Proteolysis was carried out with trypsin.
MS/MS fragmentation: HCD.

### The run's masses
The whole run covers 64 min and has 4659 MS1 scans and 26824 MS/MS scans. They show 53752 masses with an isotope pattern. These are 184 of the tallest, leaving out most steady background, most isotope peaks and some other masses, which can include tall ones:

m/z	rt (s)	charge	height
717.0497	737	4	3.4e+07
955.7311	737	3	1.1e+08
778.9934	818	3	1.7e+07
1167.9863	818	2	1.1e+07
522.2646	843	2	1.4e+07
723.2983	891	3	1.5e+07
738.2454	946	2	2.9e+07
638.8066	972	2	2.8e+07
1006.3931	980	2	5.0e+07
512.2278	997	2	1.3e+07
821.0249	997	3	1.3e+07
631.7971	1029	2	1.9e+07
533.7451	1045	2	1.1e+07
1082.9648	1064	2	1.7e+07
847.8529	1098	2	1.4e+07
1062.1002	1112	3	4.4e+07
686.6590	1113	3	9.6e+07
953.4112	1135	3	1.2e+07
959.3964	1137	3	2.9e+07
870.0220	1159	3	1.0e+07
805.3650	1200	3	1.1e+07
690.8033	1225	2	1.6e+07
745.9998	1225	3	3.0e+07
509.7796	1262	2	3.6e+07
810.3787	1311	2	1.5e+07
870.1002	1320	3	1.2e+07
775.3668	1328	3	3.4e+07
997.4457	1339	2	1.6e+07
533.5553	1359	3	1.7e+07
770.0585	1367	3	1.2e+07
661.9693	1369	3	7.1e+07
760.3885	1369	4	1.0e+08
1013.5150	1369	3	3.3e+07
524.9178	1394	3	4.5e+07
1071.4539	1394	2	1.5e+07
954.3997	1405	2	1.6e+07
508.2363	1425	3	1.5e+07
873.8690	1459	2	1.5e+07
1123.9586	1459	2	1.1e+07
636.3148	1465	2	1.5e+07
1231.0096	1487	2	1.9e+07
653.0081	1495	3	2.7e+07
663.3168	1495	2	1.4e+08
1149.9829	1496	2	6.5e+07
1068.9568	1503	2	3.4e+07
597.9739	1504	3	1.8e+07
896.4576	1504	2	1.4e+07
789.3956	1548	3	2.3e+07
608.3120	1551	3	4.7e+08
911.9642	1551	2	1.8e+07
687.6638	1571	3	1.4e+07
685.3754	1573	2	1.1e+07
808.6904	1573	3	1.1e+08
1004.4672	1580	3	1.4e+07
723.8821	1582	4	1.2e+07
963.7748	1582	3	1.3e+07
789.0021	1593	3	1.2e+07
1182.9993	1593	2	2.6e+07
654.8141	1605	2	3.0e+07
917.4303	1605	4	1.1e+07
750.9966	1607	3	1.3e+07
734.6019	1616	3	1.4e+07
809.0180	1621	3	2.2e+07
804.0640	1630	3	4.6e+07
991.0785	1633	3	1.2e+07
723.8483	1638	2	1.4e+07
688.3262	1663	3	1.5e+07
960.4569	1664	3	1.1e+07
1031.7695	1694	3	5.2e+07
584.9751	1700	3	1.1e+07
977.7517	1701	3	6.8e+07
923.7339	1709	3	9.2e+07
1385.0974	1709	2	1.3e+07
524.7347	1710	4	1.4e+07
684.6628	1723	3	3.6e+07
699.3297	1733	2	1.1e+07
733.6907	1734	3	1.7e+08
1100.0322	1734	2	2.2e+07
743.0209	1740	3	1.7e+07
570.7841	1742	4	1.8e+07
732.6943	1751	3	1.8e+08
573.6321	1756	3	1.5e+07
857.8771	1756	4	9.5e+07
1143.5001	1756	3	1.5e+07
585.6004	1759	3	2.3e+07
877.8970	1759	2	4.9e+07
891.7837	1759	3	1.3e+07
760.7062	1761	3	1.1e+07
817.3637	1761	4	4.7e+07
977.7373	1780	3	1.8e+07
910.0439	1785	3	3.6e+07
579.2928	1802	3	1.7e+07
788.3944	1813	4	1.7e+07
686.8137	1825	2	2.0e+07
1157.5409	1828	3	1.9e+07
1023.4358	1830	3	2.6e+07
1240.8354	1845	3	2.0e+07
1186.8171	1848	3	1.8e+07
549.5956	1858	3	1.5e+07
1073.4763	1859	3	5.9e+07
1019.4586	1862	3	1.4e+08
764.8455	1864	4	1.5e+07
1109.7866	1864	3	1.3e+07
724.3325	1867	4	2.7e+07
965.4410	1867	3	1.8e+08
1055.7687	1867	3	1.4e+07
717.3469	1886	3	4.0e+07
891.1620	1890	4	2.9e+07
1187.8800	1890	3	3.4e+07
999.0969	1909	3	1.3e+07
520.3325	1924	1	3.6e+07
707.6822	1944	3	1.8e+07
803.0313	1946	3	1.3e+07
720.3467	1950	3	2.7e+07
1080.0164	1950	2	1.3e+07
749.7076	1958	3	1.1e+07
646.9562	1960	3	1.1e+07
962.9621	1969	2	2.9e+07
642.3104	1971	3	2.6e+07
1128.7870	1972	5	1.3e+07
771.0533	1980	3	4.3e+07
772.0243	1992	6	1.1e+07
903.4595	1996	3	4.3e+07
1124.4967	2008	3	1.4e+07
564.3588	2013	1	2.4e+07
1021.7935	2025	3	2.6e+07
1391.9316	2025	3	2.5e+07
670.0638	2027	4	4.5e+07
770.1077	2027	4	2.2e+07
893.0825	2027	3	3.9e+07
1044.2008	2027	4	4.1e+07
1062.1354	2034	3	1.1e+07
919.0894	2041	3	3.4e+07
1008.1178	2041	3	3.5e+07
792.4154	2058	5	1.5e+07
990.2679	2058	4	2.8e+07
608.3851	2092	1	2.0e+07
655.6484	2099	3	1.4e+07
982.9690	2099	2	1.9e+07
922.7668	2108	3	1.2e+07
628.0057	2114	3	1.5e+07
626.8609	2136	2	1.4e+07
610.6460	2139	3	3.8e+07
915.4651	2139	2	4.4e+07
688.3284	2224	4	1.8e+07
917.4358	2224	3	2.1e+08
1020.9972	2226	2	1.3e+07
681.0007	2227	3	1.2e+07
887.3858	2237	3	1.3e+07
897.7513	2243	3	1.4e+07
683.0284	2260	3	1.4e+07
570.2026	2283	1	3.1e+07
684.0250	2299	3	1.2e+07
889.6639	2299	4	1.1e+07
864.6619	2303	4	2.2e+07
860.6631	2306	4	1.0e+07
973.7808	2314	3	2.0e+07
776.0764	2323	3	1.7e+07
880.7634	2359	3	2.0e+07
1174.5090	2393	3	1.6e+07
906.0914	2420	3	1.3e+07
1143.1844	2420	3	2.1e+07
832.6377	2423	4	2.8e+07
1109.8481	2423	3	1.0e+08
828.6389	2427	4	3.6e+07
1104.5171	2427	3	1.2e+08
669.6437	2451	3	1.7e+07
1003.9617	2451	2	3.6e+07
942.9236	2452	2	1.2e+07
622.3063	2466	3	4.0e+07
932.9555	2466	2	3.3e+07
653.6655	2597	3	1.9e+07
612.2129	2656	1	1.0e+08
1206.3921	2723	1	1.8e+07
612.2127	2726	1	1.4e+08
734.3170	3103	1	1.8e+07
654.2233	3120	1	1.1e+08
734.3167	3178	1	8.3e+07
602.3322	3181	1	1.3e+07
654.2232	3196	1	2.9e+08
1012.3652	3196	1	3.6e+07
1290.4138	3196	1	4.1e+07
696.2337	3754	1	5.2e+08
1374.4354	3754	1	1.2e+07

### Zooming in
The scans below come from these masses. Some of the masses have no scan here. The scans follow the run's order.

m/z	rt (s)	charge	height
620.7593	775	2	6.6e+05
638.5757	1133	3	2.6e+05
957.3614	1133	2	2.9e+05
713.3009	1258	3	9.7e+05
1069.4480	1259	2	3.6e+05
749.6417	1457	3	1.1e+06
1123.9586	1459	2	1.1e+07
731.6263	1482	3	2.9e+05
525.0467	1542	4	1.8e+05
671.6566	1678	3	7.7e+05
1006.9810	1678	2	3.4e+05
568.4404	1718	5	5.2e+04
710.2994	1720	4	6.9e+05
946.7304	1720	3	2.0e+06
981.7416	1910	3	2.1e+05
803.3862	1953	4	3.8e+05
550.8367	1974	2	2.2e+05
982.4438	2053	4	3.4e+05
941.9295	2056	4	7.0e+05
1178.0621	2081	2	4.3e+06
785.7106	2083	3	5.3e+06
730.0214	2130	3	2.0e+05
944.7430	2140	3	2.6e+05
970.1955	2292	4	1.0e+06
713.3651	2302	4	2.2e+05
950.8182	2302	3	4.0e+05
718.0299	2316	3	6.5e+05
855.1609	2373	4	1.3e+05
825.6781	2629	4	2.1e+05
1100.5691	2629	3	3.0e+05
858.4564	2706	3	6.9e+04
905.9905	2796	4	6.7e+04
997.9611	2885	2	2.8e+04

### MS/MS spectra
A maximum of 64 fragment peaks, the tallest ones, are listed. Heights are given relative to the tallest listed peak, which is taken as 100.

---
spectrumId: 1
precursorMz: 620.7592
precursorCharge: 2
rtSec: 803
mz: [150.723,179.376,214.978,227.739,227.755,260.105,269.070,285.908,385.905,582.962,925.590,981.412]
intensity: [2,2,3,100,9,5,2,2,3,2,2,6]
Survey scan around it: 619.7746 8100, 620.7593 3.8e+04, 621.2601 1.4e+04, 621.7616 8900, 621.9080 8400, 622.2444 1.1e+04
Fragment assignments: 981.412 -> y10, 260.105 -> b2 +MQ
Suggested sequence: MQDGSADSSQSK
How sure: 0.60
Runners-up: none

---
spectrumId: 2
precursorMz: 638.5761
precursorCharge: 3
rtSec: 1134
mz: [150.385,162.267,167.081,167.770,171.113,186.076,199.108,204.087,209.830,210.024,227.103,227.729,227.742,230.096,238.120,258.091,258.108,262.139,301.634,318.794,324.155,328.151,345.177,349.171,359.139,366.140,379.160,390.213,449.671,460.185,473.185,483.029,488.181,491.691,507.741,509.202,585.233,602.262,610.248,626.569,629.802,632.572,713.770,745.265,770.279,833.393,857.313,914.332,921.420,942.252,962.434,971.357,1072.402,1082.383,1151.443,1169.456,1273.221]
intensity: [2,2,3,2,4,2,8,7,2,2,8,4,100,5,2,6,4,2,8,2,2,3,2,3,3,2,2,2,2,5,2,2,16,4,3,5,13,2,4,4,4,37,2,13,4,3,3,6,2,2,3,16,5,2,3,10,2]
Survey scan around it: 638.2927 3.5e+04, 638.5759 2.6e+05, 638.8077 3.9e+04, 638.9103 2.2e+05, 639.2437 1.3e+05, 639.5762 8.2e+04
Fragment assignments: 262.139 -> y2 +DK, 349.171 -> y3 +S, 509.202 -> y4 +C(cam), 610.248 -> y5 +T, 770.279 -> y6 +C(cam), 857.313 -> y7 +S, 914.332 -> y8 +G, 971.357 -> y9 +G, 1072.402 -> y10 +T, 1169.456 -> y11 +P, 713.770 -> y13++ +PC(cam), 227.103 -> b2 +PE, 328.151 -> b3 +T, 488.181 -> b4 +C(cam), 585.233 -> b5 +P, 745.265 -> b6 +C(cam), 1151.443 -> y11-H2O, 199.108 -> a2, 460.185 -> a4, 632.572 -> p-H2O+++, 230.096 -> internal C(cam)P-CO, 258.091 -> internal C(cam)P, 359.139 -> internal TC(cam)P
Suggested sequence: PETC(cam)PC(cam)PTGGSC(cam)TC(cam)SDK
How sure: 0.99
Runners-up: none

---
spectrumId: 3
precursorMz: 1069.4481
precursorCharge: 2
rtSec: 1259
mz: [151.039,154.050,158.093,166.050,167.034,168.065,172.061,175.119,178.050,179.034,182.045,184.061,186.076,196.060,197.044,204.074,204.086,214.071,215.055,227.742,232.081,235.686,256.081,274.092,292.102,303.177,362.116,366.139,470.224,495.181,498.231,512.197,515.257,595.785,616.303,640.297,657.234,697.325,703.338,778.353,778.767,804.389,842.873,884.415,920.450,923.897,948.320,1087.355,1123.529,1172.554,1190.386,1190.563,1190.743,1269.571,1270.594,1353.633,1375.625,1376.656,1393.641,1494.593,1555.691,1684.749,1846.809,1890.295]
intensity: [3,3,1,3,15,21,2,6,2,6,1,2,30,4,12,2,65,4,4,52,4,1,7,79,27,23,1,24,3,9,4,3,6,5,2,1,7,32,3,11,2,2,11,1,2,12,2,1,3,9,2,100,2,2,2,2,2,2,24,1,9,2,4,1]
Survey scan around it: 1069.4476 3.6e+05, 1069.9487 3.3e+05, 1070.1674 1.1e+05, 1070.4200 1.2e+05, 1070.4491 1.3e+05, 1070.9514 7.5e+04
Fragment assignments: 175.119 -> y1 +R, 303.177 -> y3 +GA, 515.257 -> y5 +PD, 616.303 -> y6 +T, 703.338 -> y7 +S, 804.389 -> y8 +T, 158.093 -> y1-NH3, 498.231 -> y5-NH3, 470.224 -> b5-H2O, 168.065 -> HexNAc-2H2O, 186.076 -> HexNAc-H2O, 204.086 -> HexNAc, 274.092 -> NeuAc-H2O, 292.102 -> NeuAc, 366.139 -> HexHexNAc, 595.785 -> Y0++, 657.234 -> HexHexNAcNeuAc, 697.325 -> Y1++, 1190.563 -> Y0, 1393.641 -> Y1
Suggested sequence: EGSLTSTPDGAR with O-linked sugar of composition HexNAc1Hex1NeuAc2 (+947.323 Da) (unlocalised)
How sure: 0.90
Runners-up: none

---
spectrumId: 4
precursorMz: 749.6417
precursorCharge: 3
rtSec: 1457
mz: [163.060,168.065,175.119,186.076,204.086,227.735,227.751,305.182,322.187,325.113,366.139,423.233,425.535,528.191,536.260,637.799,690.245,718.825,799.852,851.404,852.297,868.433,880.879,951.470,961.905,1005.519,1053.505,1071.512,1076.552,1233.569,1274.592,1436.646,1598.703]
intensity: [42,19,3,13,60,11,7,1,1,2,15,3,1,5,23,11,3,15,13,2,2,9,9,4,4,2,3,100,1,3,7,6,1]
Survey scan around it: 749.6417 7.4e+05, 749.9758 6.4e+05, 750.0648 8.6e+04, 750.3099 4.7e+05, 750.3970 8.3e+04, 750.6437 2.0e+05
Fragment assignments: 175.119 -> y1 +R, 322.187 -> y2 +F, 423.233 -> y3 +T, 168.065 -> HexNAc-2H2O, 186.076 -> HexNAc-H2O, 204.086 -> HexNAc, 366.139 -> HexHexNAc, 425.535 -> Y2+++, 528.191 -> Hex2HexNAc, 536.260 -> Y1++, 637.799 -> Y2++, 718.825 -> Y3++, 799.852 -> Y4++, 868.433 -> Y0, 880.879 -> Y5++, 1071.512 -> Y1, 1274.592 -> Y2, 1436.646 -> Y3, 1598.703 -> Y4
Suggested sequence: MSN(HexNAc2Hex6)ITFR
How sure: 0.90
Runners-up: none

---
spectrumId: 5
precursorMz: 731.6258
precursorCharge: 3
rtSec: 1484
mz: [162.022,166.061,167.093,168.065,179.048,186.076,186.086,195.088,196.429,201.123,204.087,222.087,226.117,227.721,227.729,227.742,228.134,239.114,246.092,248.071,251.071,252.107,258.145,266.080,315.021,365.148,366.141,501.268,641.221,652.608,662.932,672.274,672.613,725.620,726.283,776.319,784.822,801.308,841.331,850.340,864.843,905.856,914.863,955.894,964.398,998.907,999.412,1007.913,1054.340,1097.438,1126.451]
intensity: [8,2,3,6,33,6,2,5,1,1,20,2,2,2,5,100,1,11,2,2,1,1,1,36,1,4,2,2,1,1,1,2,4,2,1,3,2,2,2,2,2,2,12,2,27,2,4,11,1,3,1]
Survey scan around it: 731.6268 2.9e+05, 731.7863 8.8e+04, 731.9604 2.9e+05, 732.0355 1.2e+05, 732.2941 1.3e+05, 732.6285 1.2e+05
Fragment assignments: 179.048 -> y1 +C(cam), 266.080 -> y2 +S, 365.148 -> y3 +V, 726.283 -> y6 +TME, 239.114 -> b2 +TH, 784.822 -> b15++, 850.340 -> b16++ +M, 914.863 -> b17++ +E, 964.398 -> b18++ +V, 1007.913 -> b19++ +S, 248.071 -> y2-H2O, 841.331 -> b16-H2O++, 905.856 -> b17-H2O++, 998.907 -> b19-H2O++, 725.620 -> p-H2O+++, 186.086 -> internal GQ, 228.134 -> internal QV, 246.092 -> internal GMG, 252.107 -> internal NH, 999.412 -> b19-H2O++ iso1
Suggested sequence: THSDSSEGMGQVNHTMEVSC(cam)
How sure: 0.90
Runners-up: none

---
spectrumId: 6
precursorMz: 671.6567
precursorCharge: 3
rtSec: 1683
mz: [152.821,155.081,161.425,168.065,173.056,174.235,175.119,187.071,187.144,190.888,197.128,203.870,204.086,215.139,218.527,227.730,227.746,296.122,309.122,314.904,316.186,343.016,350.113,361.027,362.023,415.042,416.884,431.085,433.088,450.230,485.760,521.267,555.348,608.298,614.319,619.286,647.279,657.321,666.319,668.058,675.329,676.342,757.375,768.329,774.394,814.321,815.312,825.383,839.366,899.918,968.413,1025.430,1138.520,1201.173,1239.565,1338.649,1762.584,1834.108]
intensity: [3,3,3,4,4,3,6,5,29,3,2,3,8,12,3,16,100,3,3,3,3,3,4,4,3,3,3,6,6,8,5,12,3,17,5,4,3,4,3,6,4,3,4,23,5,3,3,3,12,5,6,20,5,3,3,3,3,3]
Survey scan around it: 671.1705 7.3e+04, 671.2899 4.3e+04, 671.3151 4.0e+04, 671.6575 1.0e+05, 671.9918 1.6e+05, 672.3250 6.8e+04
Fragment assignments: 175.119 -> y1 +R, 450.230 -> y4 +STS, 521.267 -> y5 +A, 608.298 -> y6 +S, 768.329 -> y7 +C(cam), 839.366 -> y8 +A, 968.413 -> y9 +E, 1025.430 -> y10 +G, 1138.520 -> y11 +L, 1239.565 -> y12 +T, 899.918 -> y18++, 215.139 -> b2 +TL, 316.186 -> b3 +T, 675.329 -> b7, 774.394 -> b8 +V, 197.128 -> b2-H2O, 657.321 -> b7-H2O, 757.375 -> b8-NH3, 187.144 -> a2, 187.071 -> internal GE
Suggested sequence: TLTSSGQVTLGEAC(cam)SASTSR
How sure: 0.99
Runners-up: none

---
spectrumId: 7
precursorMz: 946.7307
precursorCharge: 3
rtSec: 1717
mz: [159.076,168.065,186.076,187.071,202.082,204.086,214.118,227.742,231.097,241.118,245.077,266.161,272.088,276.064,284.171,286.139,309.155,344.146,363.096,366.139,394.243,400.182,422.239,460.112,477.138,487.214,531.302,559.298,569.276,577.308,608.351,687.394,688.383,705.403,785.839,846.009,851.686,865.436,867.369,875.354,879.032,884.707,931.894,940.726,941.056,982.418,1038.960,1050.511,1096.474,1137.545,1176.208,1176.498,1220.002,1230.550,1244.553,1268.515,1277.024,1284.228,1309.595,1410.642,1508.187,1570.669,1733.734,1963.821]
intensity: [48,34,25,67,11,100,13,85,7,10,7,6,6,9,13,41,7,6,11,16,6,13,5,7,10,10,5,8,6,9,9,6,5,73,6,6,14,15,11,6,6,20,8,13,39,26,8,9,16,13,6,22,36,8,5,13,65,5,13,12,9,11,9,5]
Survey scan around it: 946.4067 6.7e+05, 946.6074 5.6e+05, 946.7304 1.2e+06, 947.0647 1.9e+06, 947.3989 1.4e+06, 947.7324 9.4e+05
Fragment assignments: 284.171 -> y2 +HK, 608.351 -> y5 +PNL, 705.403 -> y6 +P, 865.436 -> y7 +C(cam), 1050.511 -> y9 +GQ, 1137.545 -> y10 +S, 569.276 -> y10++, 1309.595 -> y12 +GD, 1410.642 -> y13 +T, 1570.669 -> y14 +C(cam), 785.839 -> y14++, 1733.734 -> y15 +Y, 867.369 -> y15++, 931.894 -> y16++ +E, 1963.821 -> y17 +T, 982.418 -> y17++, 1038.960 -> y18++ +I, 1096.474 -> y19++ +D, 1220.002 -> y21++ +SC(cam), 1277.024 -> y22++ +N, 851.686 -> y22+++, 884.707 -> y23+++ +V, 187.071 -> b2 +DA, 286.139 -> b3 +V, 400.182 -> b4 +N, 487.214 -> b5 +S, 875.354 -> b8 +C(cam)DI, 1268.515 -> b11 +TEY, 266.161 -> y2-H2O, 688.383 -> y6-NH3, 159.076 -> a2, 940.726 -> p-H2O+++, 941.056 -> p-NH3+++, 202.082 -> internal NS, 214.118 -> internal VN, 231.097 -> internal TE, 276.064 -> internal C(cam)D, 309.155 -> internal PPN, 363.096 -> internal SC(cam)D, 422.239 -> internal PPNL, 477.138 -> internal NSC(cam)D, 559.298 -> internal PPNLH
Suggested sequence: DAVNSC(cam)DITEYC(cam)TGDSGQC(cam)PPNLHK
How sure: 0.99
Runners-up: none

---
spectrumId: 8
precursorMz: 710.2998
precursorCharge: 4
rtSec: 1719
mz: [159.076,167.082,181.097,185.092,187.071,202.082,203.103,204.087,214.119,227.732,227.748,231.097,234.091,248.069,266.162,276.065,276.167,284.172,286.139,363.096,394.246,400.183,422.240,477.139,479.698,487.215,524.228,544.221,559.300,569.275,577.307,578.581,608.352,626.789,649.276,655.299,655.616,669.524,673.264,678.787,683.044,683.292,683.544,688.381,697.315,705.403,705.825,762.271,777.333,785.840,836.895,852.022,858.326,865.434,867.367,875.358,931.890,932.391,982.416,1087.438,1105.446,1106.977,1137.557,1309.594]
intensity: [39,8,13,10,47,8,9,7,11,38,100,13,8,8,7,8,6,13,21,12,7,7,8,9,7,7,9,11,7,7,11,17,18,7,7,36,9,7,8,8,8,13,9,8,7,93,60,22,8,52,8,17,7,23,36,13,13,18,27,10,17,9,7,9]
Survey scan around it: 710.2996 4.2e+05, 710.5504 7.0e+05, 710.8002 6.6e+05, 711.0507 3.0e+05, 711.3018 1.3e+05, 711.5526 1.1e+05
The same neutral mass as scan 7, in a different charge state and at about the same time. The peaks in common include scan 7's y6, y7, y10++, y12, y14++, y15++, y16++ and y17++.
Fragment assignments: 284.172 -> y2 +HK, 608.352 -> y5 +PNL, 705.403 -> y6 +P, 865.434 -> y7 +C(cam), 569.275 -> y10++ +SGQ, 626.789 -> y11++ +D, 1309.594 -> y12 +G, 655.299 -> y12++, 705.825 -> y13++ +T, 785.840 -> y14++ +C(cam), 524.228 -> y14+++, 867.367 -> y15++ +Y, 578.581 -> y15+++, 931.890 -> y16++ +E, 982.416 -> y17++ +T, 187.071 -> b2 +DA, 286.139 -> b3 +V, 400.183 -> b4 +N, 487.215 -> b5 +S, 762.271 -> b7 +C(cam)D, 875.358 -> b8 +I, 1105.446 -> b10 +TE, 266.162 -> y2-H2O, 688.381 -> y6-NH3, 697.315 -> y13-NH3++, 777.333 -> y14-NH3++, 858.326 -> b8-NH3, 1087.438 -> b10-H2O, 159.076 -> a2, 202.082 -> internal NS, 203.103 -> internal TE-CO, 214.119 -> internal VN, 231.097 -> internal TE, 248.069 -> internal SC(cam), 276.065 -> internal C(cam)D, 363.096 -> internal SC(cam)D, 422.240 -> internal PPNL, 477.139 -> internal NSC(cam)D, 559.300 -> internal PPNLH, 932.391 -> y16++ iso1
Suggested sequence: DAVNSC(cam)DITEYC(cam)TGDSGQC(cam)PPNLHK
How sure: 0.99
Runners-up: none

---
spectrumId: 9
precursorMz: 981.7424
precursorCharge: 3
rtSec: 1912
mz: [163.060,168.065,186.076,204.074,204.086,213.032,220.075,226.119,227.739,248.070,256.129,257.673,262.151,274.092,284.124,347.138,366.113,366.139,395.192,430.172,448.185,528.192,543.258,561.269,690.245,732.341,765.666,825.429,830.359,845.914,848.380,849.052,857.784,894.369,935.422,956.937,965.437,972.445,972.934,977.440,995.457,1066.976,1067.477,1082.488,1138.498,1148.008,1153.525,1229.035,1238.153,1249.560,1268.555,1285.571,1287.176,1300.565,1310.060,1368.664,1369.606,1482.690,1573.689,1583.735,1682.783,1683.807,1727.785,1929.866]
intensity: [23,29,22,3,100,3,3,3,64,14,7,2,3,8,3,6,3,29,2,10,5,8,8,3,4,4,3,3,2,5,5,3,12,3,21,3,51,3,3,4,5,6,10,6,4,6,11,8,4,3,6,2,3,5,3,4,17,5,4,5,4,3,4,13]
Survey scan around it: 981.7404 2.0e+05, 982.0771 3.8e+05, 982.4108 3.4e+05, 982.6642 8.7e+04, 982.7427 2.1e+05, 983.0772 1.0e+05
Fragment assignments: 262.151 -> y2 +SR, 732.341 -> y6, 248.070 -> b2 +SC(cam), 347.138 -> b3 +V, 448.185 -> b4 +T, 561.269 -> b5 +I, 848.380 -> b8 +TDA, 995.457 -> b9 +F, 430.172 -> b4-H2O, 543.258 -> b5-H2O, 977.440 -> b9-H2O, 220.075 -> a2, 168.065 -> HexNAc-2H2O, 186.076 -> HexNAc-H2O, 204.086 -> HexNAc, 366.139 -> HexHexNAc, 528.192 -> Hex2HexNAc, 765.666 -> Y3+++, 965.437 -> Y1++, 1066.976 -> Y2++, 1148.008 -> Y3++, 1229.035 -> Y4++, 1310.060 -> Y5++, 1929.866 -> Y1, 226.119 -> internal PQ, 1067.477 -> Y2++ iso1
Suggested sequence: SC(cam)VTITDAFPQN(HexNAc2Hex5)MSR
How sure: 0.90
Runners-up: none

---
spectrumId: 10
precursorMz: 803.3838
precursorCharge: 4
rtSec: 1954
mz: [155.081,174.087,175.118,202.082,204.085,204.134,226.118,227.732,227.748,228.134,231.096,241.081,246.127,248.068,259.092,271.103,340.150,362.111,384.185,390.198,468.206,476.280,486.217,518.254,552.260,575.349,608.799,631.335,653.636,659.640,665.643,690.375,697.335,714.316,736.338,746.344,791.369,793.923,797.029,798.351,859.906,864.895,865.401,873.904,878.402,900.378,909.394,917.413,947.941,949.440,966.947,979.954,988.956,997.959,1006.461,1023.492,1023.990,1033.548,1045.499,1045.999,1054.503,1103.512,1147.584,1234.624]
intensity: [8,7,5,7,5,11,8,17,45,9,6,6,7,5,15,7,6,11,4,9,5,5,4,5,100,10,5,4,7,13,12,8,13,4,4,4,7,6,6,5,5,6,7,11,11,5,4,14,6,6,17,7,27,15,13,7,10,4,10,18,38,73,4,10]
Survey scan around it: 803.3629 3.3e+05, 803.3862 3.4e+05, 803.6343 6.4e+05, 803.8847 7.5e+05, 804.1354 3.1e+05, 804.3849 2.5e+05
Fragment assignments: 204.134 -> y2 +GK, 390.198 -> y4 +GE, 518.254 -> y5 +Q, 631.335 -> y6 +L, 791.369 -> y7 +C(cam), 878.402 -> y8 +S, 949.440 -> y9 +A, 1006.461 -> y10 +G, 1103.512 -> y11 +P, 552.260 -> y11++, 608.799 -> y12++ +L, 259.092 -> b2 +EE, 486.217 -> b4 +VQ, 873.904 -> b16++, 997.959 -> b18++ +FT, 665.643 -> b18+++, 1054.503 -> b19++ +L, 859.906 -> y17-H2O++, 241.081 -> b2-H2O, 340.150 -> b3-H2O, 468.206 -> b4-H2O, 864.895 -> b16-H2O++, 988.956 -> b18-H2O++, 1045.499 -> b19-H2O++, 1045.999 -> b19-NH3++, 231.096 -> a2, 155.081 -> internal PG, 226.118 -> internal PGA, 228.134 -> internal VQ, 248.068 -> internal SC(cam), 865.401 -> b16-H2O++ iso1
Suggested sequence: EEVQITQVHSHEGSGQFTLPGASC(cam)LQGEGK
How sure: 0.90
Runners-up: none
Probable second peptide in the scan: NSC(cam)IVC(cam)NMGHSNTEIDVTSLR [z=3] - 175.118 -> y1, 202.082 -> b2, 362.111 -> b3, 476.280 -> y4, 575.349 -> y5, 690.375 -> y6, 1033.548 -> y9, 1234.624 -> y11

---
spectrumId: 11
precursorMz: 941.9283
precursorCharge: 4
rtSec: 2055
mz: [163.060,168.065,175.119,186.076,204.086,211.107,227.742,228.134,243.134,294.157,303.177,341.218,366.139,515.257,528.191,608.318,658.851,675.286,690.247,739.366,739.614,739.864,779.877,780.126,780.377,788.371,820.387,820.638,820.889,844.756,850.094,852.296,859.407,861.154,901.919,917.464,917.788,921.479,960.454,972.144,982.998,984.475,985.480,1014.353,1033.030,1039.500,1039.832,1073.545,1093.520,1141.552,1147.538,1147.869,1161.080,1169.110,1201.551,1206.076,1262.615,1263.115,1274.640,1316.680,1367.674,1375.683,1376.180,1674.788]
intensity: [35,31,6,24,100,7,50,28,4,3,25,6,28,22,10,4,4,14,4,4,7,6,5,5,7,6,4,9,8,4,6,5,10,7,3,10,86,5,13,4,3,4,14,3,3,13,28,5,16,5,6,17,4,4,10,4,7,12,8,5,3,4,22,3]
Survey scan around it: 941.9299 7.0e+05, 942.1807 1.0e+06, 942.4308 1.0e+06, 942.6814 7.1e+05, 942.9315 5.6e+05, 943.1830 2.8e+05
Fragment assignments: 175.119 -> y1 +R, 303.177 -> y3 +GA, 515.257 -> y5 +PD, 675.286 -> y6 +C(cam), 788.371 -> y7 +I, 859.407 -> y8 +A, 960.454 -> y9 +T, 1073.545 -> y10 +I, 1161.080 -> y21++, 228.134 -> b2 +VQ, 341.218 -> b3 +L, 921.479 -> b8, 211.107 -> b2-NH3, 168.065 -> HexNAc-2H2O, 186.076 -> HexNAc-H2O, 204.086 -> HexNAc, 366.139 -> HexHexNAc, 528.191 -> Hex2HexNAc, 739.366 -> Y2++++, 779.877 -> Y3++++, 820.387 -> Y4++++, 850.094 -> Y0+++, 917.788 -> Y1+++, 985.480 -> Y2+++, 1039.500 -> Y3+++, 1093.520 -> Y4+++, 1147.538 -> Y5+++, 1274.640 -> Y0++, 1376.180 -> Y1++, 243.134 -> internal LE, 294.157 -> internal VHG, 739.614 -> Y2++++ iso1, 739.864 -> Y2++++ iso2, 780.126 -> Y3++++ iso1, 780.377 -> Y3++++ iso2, 820.638 -> Y4++++ iso1, 820.889 -> Y4++++ iso2, 1039.832 -> Y3+++ iso1, 1147.869 -> Y5+++ iso1
Suggested sequence: VQLESQVHGVHFN(HexNAc2Hex5)ITAIC(cam)PDGAR
How sure: 0.90
Runners-up: none

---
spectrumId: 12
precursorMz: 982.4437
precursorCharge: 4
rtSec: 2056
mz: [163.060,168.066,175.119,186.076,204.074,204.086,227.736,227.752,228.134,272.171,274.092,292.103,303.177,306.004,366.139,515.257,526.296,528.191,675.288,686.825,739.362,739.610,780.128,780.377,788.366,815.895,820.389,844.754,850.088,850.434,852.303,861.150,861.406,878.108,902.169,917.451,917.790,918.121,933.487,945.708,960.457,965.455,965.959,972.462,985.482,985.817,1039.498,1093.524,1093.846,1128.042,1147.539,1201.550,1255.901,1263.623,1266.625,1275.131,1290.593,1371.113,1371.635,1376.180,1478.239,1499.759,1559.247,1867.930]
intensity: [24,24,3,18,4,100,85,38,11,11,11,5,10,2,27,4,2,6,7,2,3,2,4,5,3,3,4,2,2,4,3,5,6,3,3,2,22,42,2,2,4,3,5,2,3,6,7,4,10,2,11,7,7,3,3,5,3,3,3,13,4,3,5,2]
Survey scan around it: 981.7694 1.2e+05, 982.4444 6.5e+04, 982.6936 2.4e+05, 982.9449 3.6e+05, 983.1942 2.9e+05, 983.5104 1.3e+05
Fragment assignments: 175.119 -> y1 +R, 303.177 -> y3 +GA, 515.257 -> y5 +PD, 675.288 -> y6 +C(cam), 788.366 -> y7 +I, 960.457 -> y9 +TA, 228.134 -> b2 +VQ, 168.066 -> HexNAc-2H2O, 186.076 -> HexNAc-H2O, 204.086 -> HexNAc, 366.139 -> HexHexNAc, 528.191 -> Hex2HexNAc, 739.362 -> Y2++++, 820.389 -> Y4++++, 850.088 -> Y0+++, 917.790 -> Y1+++, 985.482 -> Y2+++, 1039.498 -> Y3+++, 1093.524 -> Y4+++, 1147.539 -> Y5+++, 1376.180 -> Y1++, 739.610 -> Y2++++ iso1, 918.121 -> Y1+++ iso1, 985.817 -> Y2+++ iso1
Suggested sequence: VQLESQVHGVHFNITAIC(cam)PDGAR carrying about 1378 Da of N-glycan of unsettled composition
How sure: 0.90
Runners-up: none

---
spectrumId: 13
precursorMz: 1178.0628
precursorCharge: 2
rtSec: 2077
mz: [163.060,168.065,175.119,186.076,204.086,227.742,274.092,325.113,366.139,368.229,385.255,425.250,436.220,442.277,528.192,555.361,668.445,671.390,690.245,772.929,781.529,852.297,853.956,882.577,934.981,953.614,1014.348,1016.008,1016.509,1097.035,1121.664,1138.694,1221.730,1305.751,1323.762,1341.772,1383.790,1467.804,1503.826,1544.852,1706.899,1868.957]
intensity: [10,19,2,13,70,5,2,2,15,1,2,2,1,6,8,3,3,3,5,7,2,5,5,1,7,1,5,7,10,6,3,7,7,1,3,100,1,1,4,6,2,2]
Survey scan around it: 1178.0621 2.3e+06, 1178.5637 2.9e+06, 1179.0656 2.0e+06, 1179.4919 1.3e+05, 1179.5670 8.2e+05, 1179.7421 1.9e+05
Fragment assignments: 175.119 -> y1 +R, 385.255 -> y3 +PL, 442.277 -> y4 +G, 555.361 -> y5 +L, 668.445 -> y6 +L, 781.529 -> y7 +L, 882.577 -> y8 +T, 953.614 -> y9 +A, 368.229 -> y3-NH3, 425.250 -> y4-NH3, 168.065 -> HexNAc-2H2O, 186.076 -> HexNAc-H2O, 204.086 -> HexNAc, 366.139 -> HexHexNAc, 528.192 -> Hex2HexNAc, 671.390 -> Y1++, 772.929 -> Y2++, 853.956 -> Y3++, 934.981 -> Y4++, 1016.008 -> Y5++, 1138.694 -> Y0, 1341.772 -> Y1, 1544.852 -> Y2, 1706.899 -> Y3, 1868.957 -> Y4, 1016.509 -> Y5++ iso1
Suggested sequence: AN(HexNAc2Hex5)ATLLLGPLR
How sure: 0.90
Runners-up: none

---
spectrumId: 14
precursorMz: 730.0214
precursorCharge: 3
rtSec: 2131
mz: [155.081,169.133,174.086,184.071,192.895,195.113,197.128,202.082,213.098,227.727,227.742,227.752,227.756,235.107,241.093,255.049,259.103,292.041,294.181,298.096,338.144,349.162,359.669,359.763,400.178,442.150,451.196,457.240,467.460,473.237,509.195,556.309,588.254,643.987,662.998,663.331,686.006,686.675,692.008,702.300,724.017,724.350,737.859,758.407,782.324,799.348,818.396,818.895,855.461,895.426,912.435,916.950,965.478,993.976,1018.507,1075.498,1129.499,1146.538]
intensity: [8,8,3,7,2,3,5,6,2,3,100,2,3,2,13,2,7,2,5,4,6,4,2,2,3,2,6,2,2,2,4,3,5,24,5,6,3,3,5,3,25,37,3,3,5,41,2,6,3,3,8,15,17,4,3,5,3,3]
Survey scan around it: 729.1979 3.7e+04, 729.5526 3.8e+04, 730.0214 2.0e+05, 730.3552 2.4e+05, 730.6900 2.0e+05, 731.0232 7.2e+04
Fragment assignments: 451.196 -> y4, 588.254 -> y5 +H, 702.300 -> y6 +N, 799.348 -> y7 +P, 400.178 -> y7++, 912.435 -> y8 +I, 1075.498 -> y9 +Y, 1146.538 -> y10 +A, 818.895 -> y14++, 916.950 -> y16++ +PV, 965.478 -> y17++ +P, 662.998 -> y18+++ +G, 692.008 -> y19+++ +S, 202.082 -> b3 +GGS, 259.103 -> b4 +G, 782.324 -> y7-NH3, 1129.499 -> y10-NH3, 184.071 -> b3-H2O, 241.093 -> b4-H2O, 338.144 -> b5-H2O, 174.086 -> a3, 724.017 -> p-H2O+++, 724.350 -> p-NH3+++, 155.081 -> internal GP, 169.133 -> internal PV-CO, 195.113 -> internal PP, 197.128 -> internal PV, 235.107 -> internal AY, 294.181 -> internal PPV, 298.096 -> internal HC(cam), 349.162 -> internal PNH, 442.150 -> internal HC(cam)SG, 509.195 -> internal PNHC(cam), 556.309 -> internal PPVYV, 663.331 -> y18+++ iso1
Suggested sequence: GGSGPPVYVDLAYIPNHC(cam)SGK
How sure: 0.99
Runners-up: none

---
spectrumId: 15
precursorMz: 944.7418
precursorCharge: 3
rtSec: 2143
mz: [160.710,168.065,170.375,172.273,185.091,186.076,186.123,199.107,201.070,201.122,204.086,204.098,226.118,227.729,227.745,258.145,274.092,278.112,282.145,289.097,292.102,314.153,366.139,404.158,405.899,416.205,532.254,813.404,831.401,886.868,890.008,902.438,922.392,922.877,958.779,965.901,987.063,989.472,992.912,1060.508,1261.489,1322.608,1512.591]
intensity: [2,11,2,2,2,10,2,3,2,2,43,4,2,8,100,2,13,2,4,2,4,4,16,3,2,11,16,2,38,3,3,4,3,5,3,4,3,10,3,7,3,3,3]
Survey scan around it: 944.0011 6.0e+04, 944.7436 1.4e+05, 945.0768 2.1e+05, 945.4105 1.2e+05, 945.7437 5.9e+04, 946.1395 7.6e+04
Fragment assignments: 532.254 -> y4, 831.401 -> y7 +PTT, 416.205 -> y7++, 902.438 -> y8 +A, 989.472 -> y9 +S, 1060.508 -> y10 +A, 258.145 -> y2-NH3, 201.070 -> b2-H2O, 314.153 -> b3-H2O, 278.112 -> internal GYG
Suggested sequence: MSLYSEADSGYGSYGGFASAPTTPC(cam)QK
How sure: 0.60
Runners-up: none

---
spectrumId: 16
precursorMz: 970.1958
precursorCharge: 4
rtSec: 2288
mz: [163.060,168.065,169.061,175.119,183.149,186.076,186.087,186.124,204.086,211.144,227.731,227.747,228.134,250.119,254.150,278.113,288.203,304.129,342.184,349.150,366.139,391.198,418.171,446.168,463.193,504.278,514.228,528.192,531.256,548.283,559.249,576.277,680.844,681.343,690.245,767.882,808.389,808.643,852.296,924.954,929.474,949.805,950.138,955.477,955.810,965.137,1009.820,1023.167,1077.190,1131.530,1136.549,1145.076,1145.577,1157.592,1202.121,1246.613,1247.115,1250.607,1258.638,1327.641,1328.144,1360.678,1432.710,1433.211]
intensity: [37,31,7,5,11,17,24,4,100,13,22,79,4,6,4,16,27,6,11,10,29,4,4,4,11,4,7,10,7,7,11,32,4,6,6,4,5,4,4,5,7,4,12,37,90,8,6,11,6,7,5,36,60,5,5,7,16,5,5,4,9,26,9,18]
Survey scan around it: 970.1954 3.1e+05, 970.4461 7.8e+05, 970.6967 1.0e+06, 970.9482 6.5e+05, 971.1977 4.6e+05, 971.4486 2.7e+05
Fragment assignments: none
Suggested sequence: unidentified

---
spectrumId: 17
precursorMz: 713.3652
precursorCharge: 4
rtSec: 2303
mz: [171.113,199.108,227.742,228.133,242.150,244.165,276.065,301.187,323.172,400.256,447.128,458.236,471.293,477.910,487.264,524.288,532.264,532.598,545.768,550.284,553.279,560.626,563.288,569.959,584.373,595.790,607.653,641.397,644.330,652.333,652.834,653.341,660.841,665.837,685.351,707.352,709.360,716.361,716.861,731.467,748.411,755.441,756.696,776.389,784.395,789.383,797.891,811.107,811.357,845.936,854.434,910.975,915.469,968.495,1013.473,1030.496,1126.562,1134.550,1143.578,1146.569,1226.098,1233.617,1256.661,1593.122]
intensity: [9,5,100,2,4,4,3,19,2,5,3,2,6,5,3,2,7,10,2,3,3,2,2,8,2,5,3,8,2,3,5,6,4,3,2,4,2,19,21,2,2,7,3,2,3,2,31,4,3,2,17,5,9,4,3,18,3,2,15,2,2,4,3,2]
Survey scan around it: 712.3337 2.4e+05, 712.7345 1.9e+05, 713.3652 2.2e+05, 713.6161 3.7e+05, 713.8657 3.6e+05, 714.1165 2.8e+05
Fragment assignments: 244.165 -> y2 +PK, 301.187 -> y3 +G, 400.256 -> y4 +V, 471.293 -> y5 +A, 584.373 -> y6 +I, 641.397 -> y7 +G, 755.441 -> y8 +N, 915.469 -> y9 +C(cam), 458.236 -> y9++, 1030.496 -> y10 +D, 1143.578 -> y11 +L, 1256.661 -> y12 +I, 199.108 -> b2 +TP, 748.411 -> b7, 487.264 -> b9++ +PQ, 595.790 -> b11++ +GC(cam), 652.333 -> b12++ +L, 716.361 -> b13++ +Q, 797.891 -> b14++ +Y, 854.434 -> b15++ +I, 910.975 -> b16++ +L, 968.495 -> b17++ +D, 1226.098 -> b22++, 1013.473 -> y10-NH3, 1126.562 -> y11-NH3, 563.288 -> b5-NH3, 707.352 -> b13-H2O++, 789.383 -> b14-NH3++, 171.113 -> a2, 228.133 -> internal AVG, 242.150 -> internal LQ, 276.065 -> internal DC(cam), 323.172 -> internal PPQ, 447.128 -> internal DC(cam)NG, 652.834 -> b12++ iso1, 653.341 -> b12++ iso2, 716.861 -> b13++ iso1
Suggested sequence: TPPQRPAPQGC(cam)LQYILDC(cam)NGIAVGPK
How sure: 0.99
Runners-up: none

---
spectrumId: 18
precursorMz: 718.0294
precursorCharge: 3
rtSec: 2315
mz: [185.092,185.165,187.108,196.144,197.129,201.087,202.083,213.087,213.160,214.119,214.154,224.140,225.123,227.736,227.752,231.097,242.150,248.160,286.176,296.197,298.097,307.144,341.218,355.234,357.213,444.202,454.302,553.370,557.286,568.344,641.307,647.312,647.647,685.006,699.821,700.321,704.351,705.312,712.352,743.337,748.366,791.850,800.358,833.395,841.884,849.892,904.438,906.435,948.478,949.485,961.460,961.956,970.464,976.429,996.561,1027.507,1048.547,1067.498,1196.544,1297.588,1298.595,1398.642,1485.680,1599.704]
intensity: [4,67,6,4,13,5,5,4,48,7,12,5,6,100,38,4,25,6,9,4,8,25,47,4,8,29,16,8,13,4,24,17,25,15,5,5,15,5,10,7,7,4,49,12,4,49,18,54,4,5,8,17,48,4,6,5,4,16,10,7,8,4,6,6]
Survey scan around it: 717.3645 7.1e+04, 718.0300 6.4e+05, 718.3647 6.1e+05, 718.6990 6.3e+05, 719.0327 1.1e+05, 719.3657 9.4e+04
Fragment assignments: 307.144 -> y2 +C(cam)K, 444.202 -> y3 +H, 557.286 -> y4 +L, 704.351 -> y5 +F, 833.395 -> y6 +E, 904.438 -> y7 +A, 1067.498 -> y8 +Y, 1196.544 -> y9 +E, 1297.588 -> y10 +T, 1398.642 -> y11 +T, 699.821 -> y11++, 1485.680 -> y12 +S, 743.337 -> y12++, 1599.704 -> y13 +N, 800.358 -> y13++, 849.892 -> y14++ +V, 906.435 -> y15++ +L, 970.464 -> y16++ +Q, 647.312 -> y16+++, 685.006 -> y17+++ +L, 213.160 -> b2 +VL, 341.218 -> b3 +Q, 454.302 -> b4 +L, 553.370 -> b5 +V, 791.850 -> y13-NH3++, 961.460 -> y16-H2O++, 961.956 -> y16-NH3++, 185.165 -> a2, 712.352 -> p-NH3+++, 201.087 -> internal AE, 202.083 -> internal NS, 213.087 -> internal TE-H2O, 214.119 -> internal VN, 214.154 -> internal LQ-CO, 231.097 -> internal TE, 242.150 -> internal LQ, 298.097 -> internal HC(cam), 355.234 -> internal LQL, 647.647 -> y16+++ iso1, 700.321 -> y11++ iso1, 1298.595 -> y10 iso1
Suggested sequence: VLQLVNSTTEYAEFLHC(cam)K
How sure: 0.99
Runners-up: none

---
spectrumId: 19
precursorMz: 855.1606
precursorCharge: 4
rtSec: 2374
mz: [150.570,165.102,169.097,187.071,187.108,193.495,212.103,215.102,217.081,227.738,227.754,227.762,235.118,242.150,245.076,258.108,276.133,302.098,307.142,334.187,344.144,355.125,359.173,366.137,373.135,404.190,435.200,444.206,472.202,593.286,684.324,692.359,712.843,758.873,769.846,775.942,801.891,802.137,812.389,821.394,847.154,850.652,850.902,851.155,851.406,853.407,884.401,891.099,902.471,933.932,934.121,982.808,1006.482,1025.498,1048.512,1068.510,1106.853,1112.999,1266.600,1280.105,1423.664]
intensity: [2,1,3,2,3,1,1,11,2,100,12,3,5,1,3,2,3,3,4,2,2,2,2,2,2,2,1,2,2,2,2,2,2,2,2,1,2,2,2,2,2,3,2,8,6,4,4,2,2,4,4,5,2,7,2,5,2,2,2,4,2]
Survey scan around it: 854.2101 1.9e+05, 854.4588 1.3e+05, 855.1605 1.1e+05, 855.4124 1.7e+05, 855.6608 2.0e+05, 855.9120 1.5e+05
Fragment assignments: 307.142 -> y2 +C(cam)K, 435.200 -> y3 +Q, 812.389 -> y6 +TYL, 1423.664 -> y13, 769.846 -> y14++ +D, 884.401 -> y16++ +TQ, 933.932 -> y17++ +V, 853.407 -> y23+++, 891.099 -> y24+++ +L, 982.808 -> y26+++ +FQ, 1006.482 -> y27+++ +A, 1025.498 -> y28+++ +G, 1068.510 -> y29+++ +E, 1106.853 -> y30+++ +D, 215.102 -> b2 +VD, 344.144 -> b3 +E, 472.202 -> b5 +GA, 187.108 -> a2, 444.206 -> a5, 850.652 -> p-H2O++++, 850.902 -> p-NH3++++, 258.108 -> internal EGA, 276.133 -> internal GAF, 302.098 -> internal DEG, 334.187 -> internal PHV, 359.173 -> internal VMQ, 373.135 -> internal DEGA, 404.190 -> internal GAFQ, 593.286 -> internal PHVMQ, 851.155 -> p-NH3++++ iso1, 851.406 -> p-NH3++++ iso2
Suggested sequence: VDEGAFQLPHVMQVVTQDGTGASHTTYLQC(cam)K
How sure: 0.99
Runners-up: none

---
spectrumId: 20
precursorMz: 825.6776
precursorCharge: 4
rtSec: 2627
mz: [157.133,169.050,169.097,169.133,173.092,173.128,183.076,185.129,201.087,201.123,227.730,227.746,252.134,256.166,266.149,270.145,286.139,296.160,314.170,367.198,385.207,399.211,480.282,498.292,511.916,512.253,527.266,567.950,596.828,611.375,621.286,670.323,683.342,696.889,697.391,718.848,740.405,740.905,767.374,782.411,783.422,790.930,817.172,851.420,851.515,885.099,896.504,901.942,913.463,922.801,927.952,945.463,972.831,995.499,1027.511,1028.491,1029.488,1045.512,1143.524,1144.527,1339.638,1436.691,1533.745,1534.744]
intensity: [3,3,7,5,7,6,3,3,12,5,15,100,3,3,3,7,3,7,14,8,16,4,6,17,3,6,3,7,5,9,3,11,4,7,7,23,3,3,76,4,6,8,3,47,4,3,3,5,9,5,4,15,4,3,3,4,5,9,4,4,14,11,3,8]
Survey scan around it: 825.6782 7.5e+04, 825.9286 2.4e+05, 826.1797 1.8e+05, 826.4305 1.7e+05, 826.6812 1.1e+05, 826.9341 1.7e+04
Fragment assignments: 399.211 -> y3 +HSR, 527.266 -> y4 +Q, 913.463 -> y7 +SWL, 1028.491 -> y8 +D, 1143.524 -> y9 +D, 1339.638 -> y11 +PV, 670.323 -> y11++, 1436.691 -> y12 +P, 718.848 -> y12++, 1533.745 -> y13 +P, 767.374 -> y13++, 511.916 -> y13+++, 851.420 -> y15++ +PA, 567.950 -> y15+++, 901.942 -> y16++ +T, 945.463 -> y17++ +S, 1045.512 -> y19++ +TV, 201.087 -> b2 +EA, 314.170 -> b3 +L, 385.207 -> b4 +A, 498.292 -> b5 +I, 611.375 -> b6 +I, 783.422 -> b8 +GD, 896.504 -> b9 +I, 183.076 -> b2-H2O, 296.160 -> b3-H2O, 367.198 -> b4-H2O, 480.282 -> b5-H2O, 173.092 -> a2, 157.133 -> internal AL-CO, 169.097 -> internal PA, 173.128 -> internal TV-CO, 185.129 -> internal AL, 201.123 -> internal TV, 252.134 -> internal TPA-H2O, 256.166 -> internal ALA, 266.149 -> internal PAP, 270.145 -> internal TPA, 286.139 -> internal IGD, 621.286 -> internal PPPVDD, 1029.488 -> y8 iso1, 1144.527 -> y9 iso1
Suggested sequence: EALAIIGDINTVTVSTPAPPPVDDSWLQHSR
How sure: 0.99
Runners-up: none

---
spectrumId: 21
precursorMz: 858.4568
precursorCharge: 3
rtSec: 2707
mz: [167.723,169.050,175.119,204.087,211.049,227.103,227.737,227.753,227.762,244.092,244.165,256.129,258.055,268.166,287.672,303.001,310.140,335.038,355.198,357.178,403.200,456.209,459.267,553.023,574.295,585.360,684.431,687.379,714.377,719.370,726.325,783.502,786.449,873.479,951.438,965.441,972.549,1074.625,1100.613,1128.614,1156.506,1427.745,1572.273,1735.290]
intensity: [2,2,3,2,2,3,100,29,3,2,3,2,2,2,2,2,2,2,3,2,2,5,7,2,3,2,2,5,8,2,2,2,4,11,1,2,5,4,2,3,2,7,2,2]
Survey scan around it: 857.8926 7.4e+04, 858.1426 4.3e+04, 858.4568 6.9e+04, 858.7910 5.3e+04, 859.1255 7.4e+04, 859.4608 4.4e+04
Fragment assignments: 175.119 -> y1 +R, 459.267 -> y4 +NGL, 574.295 -> y5 +D, 687.379 -> y6 +L, 786.449 -> y7 +V, 873.479 -> y8 +S, 972.549 -> y9 +V, 1100.613 -> y10 +Q, 1427.745 -> y13 +PET, 714.377 -> y13++, 719.370 -> b7, 256.129 -> b3-H2O, 403.200 -> b4-H2O, 1128.614 -> b11-H2O, 456.209 -> internal PETQ
Suggested sequence: TATFVQALQSVPETQVSVLDNGLR
How sure: 0.90
Runners-up: none

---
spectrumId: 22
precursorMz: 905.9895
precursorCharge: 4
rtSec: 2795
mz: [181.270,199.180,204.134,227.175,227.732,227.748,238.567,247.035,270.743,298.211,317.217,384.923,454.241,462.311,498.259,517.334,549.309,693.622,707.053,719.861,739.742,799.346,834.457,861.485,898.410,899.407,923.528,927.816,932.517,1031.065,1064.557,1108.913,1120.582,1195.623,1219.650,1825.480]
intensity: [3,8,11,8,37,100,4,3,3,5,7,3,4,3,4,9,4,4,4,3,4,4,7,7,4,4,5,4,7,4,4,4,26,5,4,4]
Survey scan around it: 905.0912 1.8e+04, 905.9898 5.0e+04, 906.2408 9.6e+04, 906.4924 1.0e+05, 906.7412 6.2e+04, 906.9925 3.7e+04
Fragment assignments: 204.134 -> y2 +GK, 317.217 -> y3 +L, 517.334 -> y5 +SI, 861.485 -> y8 +C(cam)AI, 932.517 -> y9 +A, 1120.582 -> y11 +GM, 1219.650 -> y12 +V, 227.175 -> b2 +LI, 298.211 -> b3 +A, 1195.623 -> b12, 1031.065 -> b20++, 199.180 -> a2, 454.241 -> internal PNNK
Suggested sequence: LIAPVADDETAVPNNKITVVGVGQVGMAC(cam)AISILGK
How sure: 0.90
Runners-up: none

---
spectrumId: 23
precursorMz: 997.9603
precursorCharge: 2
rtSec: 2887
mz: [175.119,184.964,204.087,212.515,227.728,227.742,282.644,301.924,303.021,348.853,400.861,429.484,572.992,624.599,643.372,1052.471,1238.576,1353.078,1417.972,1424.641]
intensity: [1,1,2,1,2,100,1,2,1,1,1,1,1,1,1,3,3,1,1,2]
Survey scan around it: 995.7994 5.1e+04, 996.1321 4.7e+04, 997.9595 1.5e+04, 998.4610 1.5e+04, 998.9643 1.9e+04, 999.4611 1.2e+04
Fragment assignments: 175.119 -> y1 +R, 1052.471 -> y9, 1238.576 -> y11 +SV, 1424.641 -> y12 +W
Suggested sequence: ENVDIWSVGC(cam)IMGEMVR
How sure: 0.90
Runners-up: none

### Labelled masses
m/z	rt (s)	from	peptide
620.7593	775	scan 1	MQDGSADSSQSK (uncertain)
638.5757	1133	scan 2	PETC(cam)PC(cam)PTGGSC(cam)TC(cam)SDK
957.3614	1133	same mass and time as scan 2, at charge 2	PETC(cam)PC(cam)PTGGSC(cam)TC(cam)SDK
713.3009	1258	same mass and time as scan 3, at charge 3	EGSLTSTPDGAR with O-linked sugar of composition HexNAc1Hex1NeuAc2 (+947.323 Da) (unlocalised)
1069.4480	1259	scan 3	EGSLTSTPDGAR plus O-linked sugar of composition HexNAc1Hex1NeuAc2 (+947.323 Da), site not determined
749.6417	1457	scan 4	MSN(HexNAc2Hex6)ITFR
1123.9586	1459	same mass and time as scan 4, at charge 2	MSN(HexNAc2Hex6)ITFR
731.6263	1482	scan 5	THSDSSEGMGQVNHTMEVSC(cam)
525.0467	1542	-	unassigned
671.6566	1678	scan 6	TLTSSGQVTLGEAC(cam)SASTSR
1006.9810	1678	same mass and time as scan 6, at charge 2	TLTSSGQVTLGEAC(cam)SASTSR
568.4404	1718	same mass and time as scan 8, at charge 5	DAVNSC(cam)DITEYC(cam)TGDSGQC(cam)PPNLHK
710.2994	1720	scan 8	DAVNSC(cam)DITEYC(cam)TGDSGQC(cam)PPNLHK
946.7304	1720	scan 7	DAVNSC(cam)DITEYC(cam)TGDSGQC(cam)PPNLHK
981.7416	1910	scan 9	SC(cam)VTITDAFPQN(HexNAc2Hex5)MSR
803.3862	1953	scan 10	EEVQITQVHSHEGSGQFTLPGASC(cam)LQGEGK
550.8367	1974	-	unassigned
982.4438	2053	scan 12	VQLESQVHGVHFNITAIC(cam)PDGAR plus an N-glycan near 1378 Da; its composition is open
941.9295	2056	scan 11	VQLESQVHGVHFN(HexNAc2Hex5)ITAIC(cam)PDGAR
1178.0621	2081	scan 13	AN(HexNAc2Hex5)ATLLLGPLR
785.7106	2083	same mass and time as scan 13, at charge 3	AN(HexNAc2Hex5)ATLLLGPLR
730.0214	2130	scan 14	GGSGPPVYVDLAYIPNHC(cam)SGK
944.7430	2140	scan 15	MSLYSEADSGYGSYGGFASAPTTPC(cam)QK (uncertain)
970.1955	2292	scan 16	unassigned
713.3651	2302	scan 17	TPPQRPAPQGC(cam)LQYILDC(cam)NGIAVGPK
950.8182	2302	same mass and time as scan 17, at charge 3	TPPQRPAPQGC(cam)LQYILDC(cam)NGIAVGPK
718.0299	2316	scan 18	VLQLVNSTTEYAEFLHC(cam)K
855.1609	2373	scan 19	VDEGAFQLPHVMQVVTQDGTGASHTTYLQC(cam)K
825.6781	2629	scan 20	EALAIIGDINTVTVSTPAPPPVDDSWLQHSR
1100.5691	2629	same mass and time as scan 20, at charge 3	EALAIIGDINTVTVSTPAPPPVDDSWLQHSR
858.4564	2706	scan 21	TATFVQALQSVPETQVSVLDNGLR
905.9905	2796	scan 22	LIAPVADDETAVPNNKITVVGVGQVGMAC(cam)AISILGK
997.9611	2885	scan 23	ENVDIWSVGC(cam)IMGEMVR